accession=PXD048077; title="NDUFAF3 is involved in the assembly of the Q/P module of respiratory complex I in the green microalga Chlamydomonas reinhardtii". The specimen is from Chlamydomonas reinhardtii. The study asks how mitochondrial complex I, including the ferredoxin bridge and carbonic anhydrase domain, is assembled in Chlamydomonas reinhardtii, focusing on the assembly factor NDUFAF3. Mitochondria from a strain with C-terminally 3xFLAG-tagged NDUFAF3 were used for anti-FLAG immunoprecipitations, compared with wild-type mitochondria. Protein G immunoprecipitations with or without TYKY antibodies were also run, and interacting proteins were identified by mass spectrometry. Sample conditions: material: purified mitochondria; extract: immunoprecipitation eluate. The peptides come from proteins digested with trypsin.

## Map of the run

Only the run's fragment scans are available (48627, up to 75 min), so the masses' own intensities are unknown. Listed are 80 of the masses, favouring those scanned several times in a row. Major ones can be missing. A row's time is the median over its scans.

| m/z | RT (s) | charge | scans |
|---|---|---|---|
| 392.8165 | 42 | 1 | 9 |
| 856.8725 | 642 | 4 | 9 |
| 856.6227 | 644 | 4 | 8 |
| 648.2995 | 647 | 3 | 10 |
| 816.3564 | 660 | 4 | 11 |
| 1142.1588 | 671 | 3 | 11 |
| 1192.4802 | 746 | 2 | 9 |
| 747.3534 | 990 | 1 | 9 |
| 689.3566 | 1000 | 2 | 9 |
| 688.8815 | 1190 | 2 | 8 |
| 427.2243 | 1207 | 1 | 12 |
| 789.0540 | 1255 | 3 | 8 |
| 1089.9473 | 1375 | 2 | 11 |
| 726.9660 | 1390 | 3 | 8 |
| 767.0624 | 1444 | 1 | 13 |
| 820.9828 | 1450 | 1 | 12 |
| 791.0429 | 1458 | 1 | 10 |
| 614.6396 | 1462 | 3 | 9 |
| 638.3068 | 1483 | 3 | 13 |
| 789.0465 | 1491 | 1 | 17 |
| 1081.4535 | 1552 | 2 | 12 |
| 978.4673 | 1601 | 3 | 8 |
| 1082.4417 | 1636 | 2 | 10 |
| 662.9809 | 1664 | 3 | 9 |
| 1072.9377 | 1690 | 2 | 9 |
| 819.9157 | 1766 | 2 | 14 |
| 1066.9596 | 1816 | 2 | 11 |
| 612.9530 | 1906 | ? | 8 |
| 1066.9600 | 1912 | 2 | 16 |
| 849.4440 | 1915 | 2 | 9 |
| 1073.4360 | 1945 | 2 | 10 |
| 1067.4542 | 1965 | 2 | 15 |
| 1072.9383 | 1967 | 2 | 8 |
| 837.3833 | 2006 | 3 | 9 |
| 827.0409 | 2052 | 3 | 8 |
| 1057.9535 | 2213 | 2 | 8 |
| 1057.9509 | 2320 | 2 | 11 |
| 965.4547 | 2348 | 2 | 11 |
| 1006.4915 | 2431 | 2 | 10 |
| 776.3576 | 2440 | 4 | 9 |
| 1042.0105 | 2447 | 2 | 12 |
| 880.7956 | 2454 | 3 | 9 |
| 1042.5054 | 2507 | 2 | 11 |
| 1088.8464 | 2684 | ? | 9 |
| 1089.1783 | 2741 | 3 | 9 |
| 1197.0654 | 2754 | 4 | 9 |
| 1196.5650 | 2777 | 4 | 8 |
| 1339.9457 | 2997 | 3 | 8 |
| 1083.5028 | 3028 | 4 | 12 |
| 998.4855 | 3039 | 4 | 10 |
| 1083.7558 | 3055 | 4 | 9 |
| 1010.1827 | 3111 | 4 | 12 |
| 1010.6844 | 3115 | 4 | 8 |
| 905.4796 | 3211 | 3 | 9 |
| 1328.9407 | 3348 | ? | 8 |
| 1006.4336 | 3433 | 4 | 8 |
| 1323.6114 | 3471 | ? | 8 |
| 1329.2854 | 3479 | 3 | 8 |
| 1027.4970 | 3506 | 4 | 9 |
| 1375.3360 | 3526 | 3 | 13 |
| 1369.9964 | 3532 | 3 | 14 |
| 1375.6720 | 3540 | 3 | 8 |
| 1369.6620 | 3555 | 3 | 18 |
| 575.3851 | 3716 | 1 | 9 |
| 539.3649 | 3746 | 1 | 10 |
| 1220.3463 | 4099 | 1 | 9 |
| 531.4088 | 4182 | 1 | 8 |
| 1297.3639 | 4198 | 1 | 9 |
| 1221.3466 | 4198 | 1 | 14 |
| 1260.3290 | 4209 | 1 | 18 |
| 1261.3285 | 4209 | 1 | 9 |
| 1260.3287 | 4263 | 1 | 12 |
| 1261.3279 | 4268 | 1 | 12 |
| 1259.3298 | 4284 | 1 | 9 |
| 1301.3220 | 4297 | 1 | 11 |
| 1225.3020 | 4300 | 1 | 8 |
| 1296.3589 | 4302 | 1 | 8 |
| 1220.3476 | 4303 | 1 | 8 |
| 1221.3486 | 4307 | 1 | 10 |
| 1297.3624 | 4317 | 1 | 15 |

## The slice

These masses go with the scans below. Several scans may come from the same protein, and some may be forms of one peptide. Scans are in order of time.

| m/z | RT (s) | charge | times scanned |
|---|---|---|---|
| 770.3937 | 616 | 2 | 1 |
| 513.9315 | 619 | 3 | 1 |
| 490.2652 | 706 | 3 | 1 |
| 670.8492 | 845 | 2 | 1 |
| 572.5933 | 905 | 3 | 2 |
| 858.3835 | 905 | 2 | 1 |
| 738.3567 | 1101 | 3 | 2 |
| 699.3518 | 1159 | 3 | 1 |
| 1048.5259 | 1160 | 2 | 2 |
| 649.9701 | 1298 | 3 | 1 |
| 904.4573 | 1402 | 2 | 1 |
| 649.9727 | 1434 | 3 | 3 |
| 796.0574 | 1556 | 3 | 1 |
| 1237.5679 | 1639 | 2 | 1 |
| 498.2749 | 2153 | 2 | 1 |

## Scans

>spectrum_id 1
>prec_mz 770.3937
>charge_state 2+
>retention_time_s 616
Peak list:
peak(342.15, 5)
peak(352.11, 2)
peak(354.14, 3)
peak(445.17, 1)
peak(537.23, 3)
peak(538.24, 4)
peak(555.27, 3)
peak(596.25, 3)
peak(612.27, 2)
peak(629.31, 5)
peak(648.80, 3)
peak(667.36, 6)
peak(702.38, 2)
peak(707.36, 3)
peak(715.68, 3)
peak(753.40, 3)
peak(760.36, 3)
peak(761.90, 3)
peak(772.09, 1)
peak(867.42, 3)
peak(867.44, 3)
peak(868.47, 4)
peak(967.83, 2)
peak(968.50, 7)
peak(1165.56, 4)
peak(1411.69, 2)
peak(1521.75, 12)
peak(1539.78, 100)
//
What each peak is: 867.44 -> y7 | 968.50 -> y8 +T | 760.36 -> b9 | 1539.78 -> p
Sequences that fit: {"GGGSANKTSLYQQTK": "60%"}

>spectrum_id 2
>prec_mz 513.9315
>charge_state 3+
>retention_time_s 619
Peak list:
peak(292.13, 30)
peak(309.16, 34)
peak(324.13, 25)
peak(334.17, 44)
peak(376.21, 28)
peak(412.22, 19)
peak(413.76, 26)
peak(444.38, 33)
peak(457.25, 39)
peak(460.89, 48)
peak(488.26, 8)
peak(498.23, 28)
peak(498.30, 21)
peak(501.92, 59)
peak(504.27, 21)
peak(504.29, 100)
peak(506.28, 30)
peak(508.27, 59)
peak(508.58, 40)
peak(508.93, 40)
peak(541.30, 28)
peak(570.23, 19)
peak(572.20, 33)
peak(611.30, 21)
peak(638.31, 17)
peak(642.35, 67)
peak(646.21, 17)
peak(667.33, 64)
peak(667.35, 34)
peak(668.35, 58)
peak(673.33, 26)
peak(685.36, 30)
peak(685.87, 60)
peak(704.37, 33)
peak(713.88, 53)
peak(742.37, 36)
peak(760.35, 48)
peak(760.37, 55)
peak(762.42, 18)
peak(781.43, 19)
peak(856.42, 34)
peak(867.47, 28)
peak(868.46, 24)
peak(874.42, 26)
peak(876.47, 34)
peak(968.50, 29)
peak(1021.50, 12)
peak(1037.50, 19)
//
What each peak is: 376.21 -> y3 +QTK | 504.27 -> y4 +Q | 667.33 -> y5 +Y | 334.17 -> y5++ | 968.50 -> y8 +TSL | 673.33 -> b8 | 760.35 -> b9 +S | 762.42 -> y6-H2O | 704.37 -> y13-H2O++ | 856.42 -> b10-NH3 | 638.31 -> b13-NH3++
Sequences that fit: {"GGGSANKTSLYQQTK": "90%"}

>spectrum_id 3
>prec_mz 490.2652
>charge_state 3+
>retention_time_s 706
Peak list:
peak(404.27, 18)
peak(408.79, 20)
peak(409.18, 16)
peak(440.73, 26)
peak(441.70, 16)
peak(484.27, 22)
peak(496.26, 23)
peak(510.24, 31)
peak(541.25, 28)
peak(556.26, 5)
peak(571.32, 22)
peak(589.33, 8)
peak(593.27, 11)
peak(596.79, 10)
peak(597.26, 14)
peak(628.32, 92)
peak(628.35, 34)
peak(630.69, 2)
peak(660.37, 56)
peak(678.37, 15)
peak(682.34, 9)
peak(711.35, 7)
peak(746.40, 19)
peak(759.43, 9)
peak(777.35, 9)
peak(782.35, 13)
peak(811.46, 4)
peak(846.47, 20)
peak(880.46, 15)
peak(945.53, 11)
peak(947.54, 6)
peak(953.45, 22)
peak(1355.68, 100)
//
What each peak is: 589.33 -> y6 | 660.37 -> y7 +A | 759.43 -> y8 +V | 846.47 -> y9 +S | 945.53 -> y10 +V | 1355.68 -> y14 | 880.46 -> b9 | 440.73 -> b9++ | 571.32 -> y6-H2O | 484.27 -> p-H2O+++
Sequences that fit: {"LTGDHVSVADAAGKK": "90%"}

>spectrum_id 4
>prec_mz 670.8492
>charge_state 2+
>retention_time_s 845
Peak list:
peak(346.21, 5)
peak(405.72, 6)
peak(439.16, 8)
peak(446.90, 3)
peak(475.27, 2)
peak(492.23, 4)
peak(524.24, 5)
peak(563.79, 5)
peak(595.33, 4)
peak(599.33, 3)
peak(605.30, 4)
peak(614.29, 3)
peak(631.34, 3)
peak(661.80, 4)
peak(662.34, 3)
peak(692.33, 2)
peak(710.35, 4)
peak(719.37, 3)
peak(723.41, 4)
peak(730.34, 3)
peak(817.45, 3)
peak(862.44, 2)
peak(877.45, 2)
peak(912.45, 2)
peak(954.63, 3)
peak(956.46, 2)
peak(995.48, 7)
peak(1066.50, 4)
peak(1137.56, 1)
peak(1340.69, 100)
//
What each peak is: 346.21 -> y4 | 631.34 -> y7 +VAD | 817.45 -> y9 +VS | 563.79 -> y12++ +GDH | 614.29 -> y13++ +T | 524.24 -> b5 | 710.35 -> b7 +VS | 995.48 -> b10 +VAD | 1066.50 -> b11 +A | 1137.56 -> b12 +A | 605.30 -> b6-H2O | 692.33 -> b7-H2O | 862.44 -> b9-H2O | 662.34 -> p-NH3++
Sequences that fit: {"LTGDHVSVADAAGK": "99%"}

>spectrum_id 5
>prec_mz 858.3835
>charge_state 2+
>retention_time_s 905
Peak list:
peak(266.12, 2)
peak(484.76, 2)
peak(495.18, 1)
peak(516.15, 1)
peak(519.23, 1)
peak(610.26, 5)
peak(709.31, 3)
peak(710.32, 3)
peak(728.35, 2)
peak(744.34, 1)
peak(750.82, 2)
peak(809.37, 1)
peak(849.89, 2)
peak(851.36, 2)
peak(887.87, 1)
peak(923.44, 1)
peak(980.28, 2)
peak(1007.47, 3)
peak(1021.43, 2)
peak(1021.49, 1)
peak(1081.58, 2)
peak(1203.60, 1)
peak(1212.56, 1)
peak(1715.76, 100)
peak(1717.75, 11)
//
What each peak is: 851.36 -> y8 | 1007.47 -> y10 +GV | 1203.60 -> y12 +PV | 266.12 -> b3 +HGA | 709.31 -> b7 | 1021.49 -> b11 | 495.18 -> b5-H2O | 1715.76 -> p
Sequences that fit: {"HGASC[+57.0215]PVGVGVSC[+57.0215]SADR": "90%"}

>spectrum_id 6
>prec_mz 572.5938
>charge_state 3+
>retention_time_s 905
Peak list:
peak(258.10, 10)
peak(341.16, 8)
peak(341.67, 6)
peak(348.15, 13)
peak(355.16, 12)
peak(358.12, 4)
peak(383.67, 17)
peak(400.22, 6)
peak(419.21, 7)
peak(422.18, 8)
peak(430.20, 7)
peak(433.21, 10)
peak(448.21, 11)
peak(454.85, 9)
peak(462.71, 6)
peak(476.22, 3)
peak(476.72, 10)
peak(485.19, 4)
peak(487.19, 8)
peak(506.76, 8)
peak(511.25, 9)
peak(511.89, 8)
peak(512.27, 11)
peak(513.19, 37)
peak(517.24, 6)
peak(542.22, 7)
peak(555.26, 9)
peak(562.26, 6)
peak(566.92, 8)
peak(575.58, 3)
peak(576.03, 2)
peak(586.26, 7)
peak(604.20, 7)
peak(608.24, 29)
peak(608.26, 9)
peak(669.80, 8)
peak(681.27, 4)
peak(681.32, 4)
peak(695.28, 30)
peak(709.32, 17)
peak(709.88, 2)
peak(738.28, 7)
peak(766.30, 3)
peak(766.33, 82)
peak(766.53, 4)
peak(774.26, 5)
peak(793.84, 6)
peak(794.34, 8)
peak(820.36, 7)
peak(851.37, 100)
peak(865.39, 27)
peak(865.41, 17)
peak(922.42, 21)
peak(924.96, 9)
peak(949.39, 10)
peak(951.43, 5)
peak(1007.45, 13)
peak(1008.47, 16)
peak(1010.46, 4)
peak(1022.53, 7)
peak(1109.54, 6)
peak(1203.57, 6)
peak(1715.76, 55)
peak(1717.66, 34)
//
Same neutral mass as scan 5, in a different charge state and at about the same time. Recurring here: scan 5's b7, y8 and y10.
What each peak is: 448.21 -> y4 | 608.24 -> y5 +C[+57.0215] | 695.28 -> y6 +S | 348.15 -> y6++ | 794.34 -> y7 +V | 851.37 -> y8 +G | 1007.45 -> y10 +GV | 1203.57 -> y12 +PV | 513.19 -> b5 | 709.32 -> b7 +PV | 355.16 -> b7++ | 766.33 -> b8 +G | 383.67 -> b8++ | 865.39 -> b9 +V | 922.42 -> b10 +G | 511.25 -> b11++ +V | 430.20 -> y4-H2O | 485.19 -> a5 | 681.32 -> a7 | 566.92 -> p-NH3+++ | 1715.76 -> p
Sequences that fit: {"HGASC[+57.0215]PVGVGVSC[+57.0215]SADR": "99%"}

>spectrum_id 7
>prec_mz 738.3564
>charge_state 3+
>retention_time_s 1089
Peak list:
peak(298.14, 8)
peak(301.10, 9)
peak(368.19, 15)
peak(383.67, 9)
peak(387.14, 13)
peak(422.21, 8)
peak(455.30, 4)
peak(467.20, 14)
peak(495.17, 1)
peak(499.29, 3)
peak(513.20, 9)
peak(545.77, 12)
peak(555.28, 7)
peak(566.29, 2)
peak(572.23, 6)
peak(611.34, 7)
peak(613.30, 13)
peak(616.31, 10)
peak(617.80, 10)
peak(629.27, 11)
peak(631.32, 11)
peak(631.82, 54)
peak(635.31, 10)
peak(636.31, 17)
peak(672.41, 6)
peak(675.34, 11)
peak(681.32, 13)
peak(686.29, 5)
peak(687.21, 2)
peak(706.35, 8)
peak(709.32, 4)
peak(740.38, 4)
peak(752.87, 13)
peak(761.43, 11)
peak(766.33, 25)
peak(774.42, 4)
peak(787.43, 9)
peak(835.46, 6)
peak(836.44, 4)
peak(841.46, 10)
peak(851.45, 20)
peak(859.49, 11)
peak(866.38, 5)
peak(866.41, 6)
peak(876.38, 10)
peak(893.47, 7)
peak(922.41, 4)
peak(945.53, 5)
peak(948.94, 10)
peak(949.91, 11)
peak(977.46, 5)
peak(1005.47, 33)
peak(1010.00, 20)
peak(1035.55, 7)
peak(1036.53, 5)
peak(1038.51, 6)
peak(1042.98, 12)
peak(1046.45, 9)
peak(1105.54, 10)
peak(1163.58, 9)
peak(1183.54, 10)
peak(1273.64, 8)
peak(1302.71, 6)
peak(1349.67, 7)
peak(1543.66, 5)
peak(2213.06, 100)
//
Against scan 6, this peptide measures about 497.29 Da heavier. Recurring here: that scan's b5, b7, b8, b8++ and b10. Shifted by that mass: scan 6's y5 to 1105.54 (y10 here).
What each peak is: 672.41 -> y6 | 787.43 -> y7 +D | 1105.54 -> y10 +C[+57.0215]SA | 752.87 -> y15++ | 1010.00 -> y20++ | 1038.51 -> y21++ +G | 513.20 -> b5 | 709.32 -> b7 +PV | 766.33 -> b8 +G | 383.67 -> b8++ | 922.41 -> b10 +VG | 948.94 -> b19++ | 1005.47 -> b20++ +L | 499.29 -> y5-NH3 | 841.46 -> y8-NH3 | 1273.64 -> y12-H2O | 495.17 -> b5-H2O | 545.77 -> b12-H2O++ | 681.32 -> a7 | 2213.06 -> p
Sequences that fit: {"HGASC[+57.0215]PVGVGVSC[+57.0215]SADRQALGK": "99%"}

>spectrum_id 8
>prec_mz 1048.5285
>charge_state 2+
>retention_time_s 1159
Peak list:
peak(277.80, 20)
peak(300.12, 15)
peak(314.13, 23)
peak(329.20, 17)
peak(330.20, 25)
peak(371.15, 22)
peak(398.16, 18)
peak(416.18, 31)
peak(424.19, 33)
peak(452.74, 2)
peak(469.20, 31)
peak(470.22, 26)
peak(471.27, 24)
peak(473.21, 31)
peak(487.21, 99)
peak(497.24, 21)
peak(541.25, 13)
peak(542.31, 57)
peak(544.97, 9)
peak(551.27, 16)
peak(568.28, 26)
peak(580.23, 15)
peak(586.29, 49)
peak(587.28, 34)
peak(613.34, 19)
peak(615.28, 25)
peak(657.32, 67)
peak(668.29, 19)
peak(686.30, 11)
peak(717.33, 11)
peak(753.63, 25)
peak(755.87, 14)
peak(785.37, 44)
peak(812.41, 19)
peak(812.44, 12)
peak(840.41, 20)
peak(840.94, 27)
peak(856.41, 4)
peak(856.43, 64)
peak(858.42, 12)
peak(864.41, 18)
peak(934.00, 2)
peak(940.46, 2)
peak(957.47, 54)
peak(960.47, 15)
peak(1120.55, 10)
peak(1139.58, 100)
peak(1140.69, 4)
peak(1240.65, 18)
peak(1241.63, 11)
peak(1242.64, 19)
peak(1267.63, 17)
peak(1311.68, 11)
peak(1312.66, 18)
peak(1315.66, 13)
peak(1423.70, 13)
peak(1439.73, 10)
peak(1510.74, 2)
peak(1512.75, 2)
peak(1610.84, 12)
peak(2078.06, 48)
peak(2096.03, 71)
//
What each peak is: 329.20 -> y3 +PGR | 471.27 -> y5 +AA | 542.31 -> y6 +A | 613.34 -> y7 +A | 812.44 -> y9 +QA | 1139.58 -> y12 +PTE | 1311.68 -> y14 +AT | 1439.73 -> y15 +Q | 1510.74 -> y16 +A | 755.87 -> y16++ | 840.94 -> y18++ +AV | 416.18 -> b5 | 487.21 -> b6 +A | 586.29 -> b7 +V | 657.32 -> b8 +A | 785.37 -> b9 +Q | 856.41 -> b10 +A | 957.47 -> b11 +T | 398.16 -> b5-H2O | 469.20 -> b6-H2O | 568.28 -> b7-H2O | 2096.03 -> p
Sequences that fit: {"AGSEAAVAQATPTEQAAAAAPGR": "99%"}

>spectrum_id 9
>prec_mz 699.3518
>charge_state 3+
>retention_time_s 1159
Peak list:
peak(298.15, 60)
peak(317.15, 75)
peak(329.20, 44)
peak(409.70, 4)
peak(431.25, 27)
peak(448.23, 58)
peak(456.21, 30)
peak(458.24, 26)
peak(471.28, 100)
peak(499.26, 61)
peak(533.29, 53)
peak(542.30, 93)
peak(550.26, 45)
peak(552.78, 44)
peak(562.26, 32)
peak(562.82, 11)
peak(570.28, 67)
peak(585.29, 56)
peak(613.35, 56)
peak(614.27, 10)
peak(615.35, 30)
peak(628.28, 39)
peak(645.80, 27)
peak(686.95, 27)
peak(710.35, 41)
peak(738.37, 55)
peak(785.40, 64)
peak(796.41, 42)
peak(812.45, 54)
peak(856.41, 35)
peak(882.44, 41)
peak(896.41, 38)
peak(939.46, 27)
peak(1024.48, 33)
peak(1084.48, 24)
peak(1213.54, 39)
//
The same neutral mass as scan 8, in a different charge state and at about the same time. The peaks in common include scan 8's b10, y3, y5, y6, y7 and y9.
What each peak is: 329.20 -> y3 +PGR | 471.28 -> y5 +AA | 542.30 -> y6 +A | 613.35 -> y7 +A | 812.45 -> y9 +QA | 570.28 -> y12++ +PTE | 785.40 -> b9 | 856.41 -> b10 +A | 796.41 -> y17-H2O++ | 939.46 -> b11-H2O | 456.21 -> int(PTEQ)
Sequences that fit: {"AGSEAAVAQATPTEQAAAAAPGR": "90%"}

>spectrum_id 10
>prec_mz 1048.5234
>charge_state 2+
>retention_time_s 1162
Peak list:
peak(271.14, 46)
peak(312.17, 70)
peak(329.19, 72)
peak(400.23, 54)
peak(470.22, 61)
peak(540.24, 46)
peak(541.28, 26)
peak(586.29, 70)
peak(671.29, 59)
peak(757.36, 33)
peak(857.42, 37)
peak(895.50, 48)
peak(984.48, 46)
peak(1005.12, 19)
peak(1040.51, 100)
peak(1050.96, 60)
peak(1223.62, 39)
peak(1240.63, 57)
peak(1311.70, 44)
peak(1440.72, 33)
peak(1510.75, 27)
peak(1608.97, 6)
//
Same precursor as scan 8 and at about the same time. Recurring here: that scan's b7, y3 and y16.
What each peak is: 329.19 -> y3 +PGR | 400.23 -> y4 +A | 1240.63 -> y13 | 1510.75 -> y16 +AQA | 984.48 -> y21++ | 586.29 -> b7 | 312.17 -> y3-NH3 | 1223.62 -> y13-NH3
Sequences that fit: {"AGSEAAVAQATPTEQAAAAAPGR": "60%"}

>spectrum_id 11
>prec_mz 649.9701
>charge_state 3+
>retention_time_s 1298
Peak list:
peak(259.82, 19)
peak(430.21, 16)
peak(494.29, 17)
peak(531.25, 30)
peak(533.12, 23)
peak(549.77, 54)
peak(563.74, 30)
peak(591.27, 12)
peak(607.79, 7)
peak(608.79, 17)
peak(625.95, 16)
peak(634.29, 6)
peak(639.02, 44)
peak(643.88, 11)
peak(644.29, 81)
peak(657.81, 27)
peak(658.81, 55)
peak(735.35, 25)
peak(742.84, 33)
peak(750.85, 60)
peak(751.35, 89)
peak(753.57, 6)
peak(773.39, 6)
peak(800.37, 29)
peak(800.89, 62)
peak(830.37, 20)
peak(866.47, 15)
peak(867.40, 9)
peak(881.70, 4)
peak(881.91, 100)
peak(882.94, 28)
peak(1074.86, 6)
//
What each peak is: 549.77 -> y9++ | 657.81 -> y11++ +TD | 750.85 -> y12++ +W | 800.37 -> y13++ +V | 881.91 -> y14++ +Y | 634.29 -> b5 | 735.35 -> b6 +T | 494.29 -> y4-H2O | 867.40 -> y7-H2O | 430.21 -> b4-H2O | 644.29 -> p-NH3+++ | 751.35 -> y12++ isotope
Sequences that fit: {"GQYVWTDGRDEEHLSR": "90%"}

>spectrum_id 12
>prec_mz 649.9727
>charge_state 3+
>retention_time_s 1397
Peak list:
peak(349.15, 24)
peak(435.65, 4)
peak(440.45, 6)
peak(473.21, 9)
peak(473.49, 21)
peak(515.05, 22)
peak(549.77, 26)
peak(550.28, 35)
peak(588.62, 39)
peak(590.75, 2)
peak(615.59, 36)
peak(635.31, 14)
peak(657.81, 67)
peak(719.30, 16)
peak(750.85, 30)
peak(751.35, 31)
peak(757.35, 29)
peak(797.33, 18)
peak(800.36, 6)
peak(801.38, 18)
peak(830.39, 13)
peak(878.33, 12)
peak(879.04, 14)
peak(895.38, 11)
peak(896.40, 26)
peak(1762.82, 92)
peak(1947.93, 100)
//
The same precursor as scan 11, but 2 min later. Shared peaks include scan 11's y9++, y11++, y12++ and y13++.
What each peak is: 549.77 -> y9++ | 657.81 -> y11++ +TD | 750.85 -> y12++ +W | 800.36 -> y13++ +V | 1762.82 -> y14 +Y | 349.15 -> b3 +GQY | 751.35 -> y12++ isotope
Sequences that fit: {"GQYVWTDGRDEEHLSR": "90%"}

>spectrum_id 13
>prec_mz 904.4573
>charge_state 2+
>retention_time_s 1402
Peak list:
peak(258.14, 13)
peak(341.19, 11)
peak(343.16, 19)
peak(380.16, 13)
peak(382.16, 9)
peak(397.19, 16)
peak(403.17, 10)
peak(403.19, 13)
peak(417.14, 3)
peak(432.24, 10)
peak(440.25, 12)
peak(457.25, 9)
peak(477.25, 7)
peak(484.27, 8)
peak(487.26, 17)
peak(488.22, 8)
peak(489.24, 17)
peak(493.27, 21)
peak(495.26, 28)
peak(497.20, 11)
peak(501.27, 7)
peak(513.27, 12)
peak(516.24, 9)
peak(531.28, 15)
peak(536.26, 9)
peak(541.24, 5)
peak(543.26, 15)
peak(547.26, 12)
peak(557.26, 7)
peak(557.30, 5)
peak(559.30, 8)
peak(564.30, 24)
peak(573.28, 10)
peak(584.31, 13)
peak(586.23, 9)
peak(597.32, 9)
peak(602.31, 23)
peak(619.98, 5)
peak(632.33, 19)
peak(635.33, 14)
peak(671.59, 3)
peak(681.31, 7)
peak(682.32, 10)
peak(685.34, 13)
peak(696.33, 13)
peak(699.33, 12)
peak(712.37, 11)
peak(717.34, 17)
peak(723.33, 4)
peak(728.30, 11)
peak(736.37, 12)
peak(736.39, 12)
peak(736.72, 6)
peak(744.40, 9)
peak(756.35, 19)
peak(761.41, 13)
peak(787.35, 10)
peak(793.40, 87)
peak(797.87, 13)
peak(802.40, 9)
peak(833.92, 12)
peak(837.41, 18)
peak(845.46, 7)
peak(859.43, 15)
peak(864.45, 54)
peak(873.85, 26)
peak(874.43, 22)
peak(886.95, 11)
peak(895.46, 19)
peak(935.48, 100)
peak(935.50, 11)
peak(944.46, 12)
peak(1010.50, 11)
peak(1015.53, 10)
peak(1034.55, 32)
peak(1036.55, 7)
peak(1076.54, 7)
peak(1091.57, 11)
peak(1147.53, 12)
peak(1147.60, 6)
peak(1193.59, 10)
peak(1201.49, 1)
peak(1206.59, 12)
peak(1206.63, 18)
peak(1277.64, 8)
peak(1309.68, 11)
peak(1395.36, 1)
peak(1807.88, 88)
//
What each peak is: 493.27 -> y5 | 564.30 -> y6 +A | 635.33 -> y7 +A | 736.39 -> y8 +T | 793.40 -> y9 +G | 864.45 -> y10 +A | 935.48 -> y11 +A | 1034.55 -> y12 +V | 1091.57 -> y13 +G | 1206.59 -> y14 +D | 1277.64 -> y15 +A | 258.14 -> b3 +SGI | 531.28 -> b6 +TTA | 602.31 -> b7 +A | 717.34 -> b8 +D | 944.46 -> b11 +GVA | 513.27 -> b6-H2O | 584.31 -> b7-H2O | 699.33 -> b8-H2O | 756.35 -> b9-H2O | 895.46 -> p-H2O++ | 343.16 -> int(ADGV)
Sequences that fit: {"SGITTAADGVAAGTAATASSK": "99%"}

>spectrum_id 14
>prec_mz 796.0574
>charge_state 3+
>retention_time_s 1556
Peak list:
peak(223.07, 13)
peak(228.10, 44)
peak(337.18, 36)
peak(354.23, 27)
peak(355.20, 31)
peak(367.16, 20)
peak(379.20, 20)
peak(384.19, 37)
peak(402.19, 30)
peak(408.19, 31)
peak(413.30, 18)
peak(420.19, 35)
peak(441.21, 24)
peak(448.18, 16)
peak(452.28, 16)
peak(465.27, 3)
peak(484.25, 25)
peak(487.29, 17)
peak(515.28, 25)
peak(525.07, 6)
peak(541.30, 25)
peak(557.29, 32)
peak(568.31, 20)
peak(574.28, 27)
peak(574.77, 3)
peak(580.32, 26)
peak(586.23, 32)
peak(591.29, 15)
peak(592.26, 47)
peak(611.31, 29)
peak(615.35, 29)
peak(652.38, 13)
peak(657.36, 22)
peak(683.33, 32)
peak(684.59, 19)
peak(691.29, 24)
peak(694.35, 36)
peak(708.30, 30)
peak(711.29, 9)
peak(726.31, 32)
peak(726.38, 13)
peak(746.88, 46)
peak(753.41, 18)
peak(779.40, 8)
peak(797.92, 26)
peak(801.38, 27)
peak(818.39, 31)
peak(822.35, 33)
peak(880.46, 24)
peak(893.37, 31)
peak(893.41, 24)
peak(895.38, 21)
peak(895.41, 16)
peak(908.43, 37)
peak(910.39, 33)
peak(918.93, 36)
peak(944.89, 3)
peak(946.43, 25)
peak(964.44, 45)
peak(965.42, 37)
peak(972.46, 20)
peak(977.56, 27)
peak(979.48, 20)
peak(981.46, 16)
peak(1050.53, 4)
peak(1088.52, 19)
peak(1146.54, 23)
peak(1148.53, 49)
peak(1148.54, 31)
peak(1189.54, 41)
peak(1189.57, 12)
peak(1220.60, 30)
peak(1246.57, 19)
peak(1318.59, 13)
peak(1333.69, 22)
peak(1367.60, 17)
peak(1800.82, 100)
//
What each peak is: 708.30 -> y7 | 822.35 -> y9 +GG | 893.37 -> y10 +A | 964.44 -> y11 +A | 1189.54 -> y13 +PQ | 1246.57 -> y14 +G | 1800.82 -> y20 | 402.19 -> b5 | 515.28 -> b6 +L | 691.29 -> y7-NH3 | 946.43 -> y11-H2O | 384.19 -> b5-H2O | 568.31 -> b7-H2O | 487.29 -> a6
Sequences that fit: {"SAATALAPVAEASGPQAAGGGGATC[+57.0215]SR": "90%"}

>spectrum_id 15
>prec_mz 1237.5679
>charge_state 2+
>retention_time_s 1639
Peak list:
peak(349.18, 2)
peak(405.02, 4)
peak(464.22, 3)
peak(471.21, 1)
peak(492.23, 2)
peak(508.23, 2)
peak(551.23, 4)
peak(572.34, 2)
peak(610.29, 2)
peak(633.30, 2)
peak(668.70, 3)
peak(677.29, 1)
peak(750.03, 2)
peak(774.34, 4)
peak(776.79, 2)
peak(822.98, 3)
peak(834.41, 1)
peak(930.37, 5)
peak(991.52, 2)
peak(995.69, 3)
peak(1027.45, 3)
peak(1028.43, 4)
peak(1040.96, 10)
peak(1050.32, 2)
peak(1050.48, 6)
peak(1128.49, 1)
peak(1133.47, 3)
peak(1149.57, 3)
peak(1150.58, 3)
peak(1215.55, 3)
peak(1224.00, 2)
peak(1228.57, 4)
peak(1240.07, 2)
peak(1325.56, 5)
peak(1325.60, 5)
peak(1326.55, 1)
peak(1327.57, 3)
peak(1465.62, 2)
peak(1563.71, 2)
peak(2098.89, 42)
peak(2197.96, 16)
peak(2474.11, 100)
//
What each peak is: 464.22 -> y4 | 551.23 -> y5 +S | 1027.45 -> y11 | 1325.56 -> y15 | 2098.89 -> y23 | 2197.96 -> y24 +V | 572.34 -> b5 | 1149.57 -> b11 | 1465.62 -> y17-H2O | 1040.96 -> y23-H2O++ | 1228.57 -> p-H2O++ | 2474.11 -> p | 1150.58 -> b11 isotope
Sequences that fit: {"LYVPVC[+57.0215]TGTGTPGGSGSTGSSSSDSR": "90%"}

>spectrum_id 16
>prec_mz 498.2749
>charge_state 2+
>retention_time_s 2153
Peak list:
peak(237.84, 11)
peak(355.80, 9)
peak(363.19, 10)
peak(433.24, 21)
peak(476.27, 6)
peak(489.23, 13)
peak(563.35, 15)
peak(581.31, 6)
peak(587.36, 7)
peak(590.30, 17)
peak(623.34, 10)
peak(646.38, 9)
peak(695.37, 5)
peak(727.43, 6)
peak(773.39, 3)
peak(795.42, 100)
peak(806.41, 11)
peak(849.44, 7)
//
What each peak is: 363.19 -> y3 +TDK | 476.27 -> y4 +L | 623.34 -> y5 +F | 795.42 -> y7 +TA | 849.44 -> b8 | 433.24 -> int(LTAF)
Sequences that fit: {"SLTAFLTDK": "99%"}

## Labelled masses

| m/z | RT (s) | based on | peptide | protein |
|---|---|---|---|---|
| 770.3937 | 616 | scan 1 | GGGSANKTSLYQQTK (uncertain) | fumarate hydratase (A8HYA9), if the peptide is right |
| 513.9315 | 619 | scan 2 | GGGSANKTSLYQQTK | fumarate hydratase (A8HYA9) |
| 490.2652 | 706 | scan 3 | LTGDHVSVADAAGKK | fumarate hydratase (A8HYA9) |
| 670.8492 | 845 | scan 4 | LTGDHVSVADAAGK | fumarate hydratase (A8HYA9) |
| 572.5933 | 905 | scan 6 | HGASC[+57.0215]PVGVGVSC[+57.0215]SADR | fumarate hydratase (A8HYA9) |
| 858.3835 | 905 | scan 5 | HGASC[+57.0215]PVGVGVSC[+57.0215]SADR | fumarate hydratase (A8HYA9) |
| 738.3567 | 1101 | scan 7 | HGASC[+57.0215]PVGVGVSC[+57.0215]SADRQALGK | fumarate hydratase (A8HYA9) |
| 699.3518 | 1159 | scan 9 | AGSEAAVAQATPTEQAAAAAPGR | Methionyl-tRNA formyltransferase, mitochondrial (A0A2K3DEB9) |
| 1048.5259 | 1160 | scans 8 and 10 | AGSEAAVAQATPTEQAAAAAPGR | Methionyl-tRNA formyltransferase, mitochondrial (A0A2K3DEB9) |
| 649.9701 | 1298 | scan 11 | GQYVWTDGRDEEHLSR | fumarate hydratase (A8HYA9) |
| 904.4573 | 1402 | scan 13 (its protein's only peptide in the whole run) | SGITTAADGVAAGTAATASSK | 3-beta hydroxysteroid dehydrogenase/isomerase domain-containing protein (A8J664) (rests on one peptide) |
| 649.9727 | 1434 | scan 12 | GQYVWTDGRDEEHLSR | fumarate hydratase (A8HYA9) |
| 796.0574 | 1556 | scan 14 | SAATALAPVAEASGPQAAGGGGATC[+57.0215]SR | Methionyl-tRNA formyltransferase, mitochondrial (A0A2K3DEB9) |
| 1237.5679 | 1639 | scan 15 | LYVPVC[+57.0215]TGTGTPGGSGSTGSSSSDSR | Methionyl-tRNA formyltransferase, mitochondrial (A0A2K3DEB9) |
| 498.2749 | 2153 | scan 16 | SLTAFLTDK | fumarate hydratase (A8HYA9) |

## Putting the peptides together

- Scans 2, 3, 4, 5, 6, 7, 11, 12 and 16: 7 peptides of fumarate hydratase (CHLRE_06g254400v5, A8HYA9). These scans cover residues 73-87, 167-182, 235-249, 256-264 and 355-376 of its 589 residues. Scan 1 may belong here too.
- Scans 8, 9, 14 and 15: 3 peptides of Methionyl-tRNA formyltransferase, mitochondrial (CHLRE_09g392729v5, A0A2K3DEB9). These scans cover residues 146-195 and 573-598 of its 613 residues. Scan 10 may belong here too.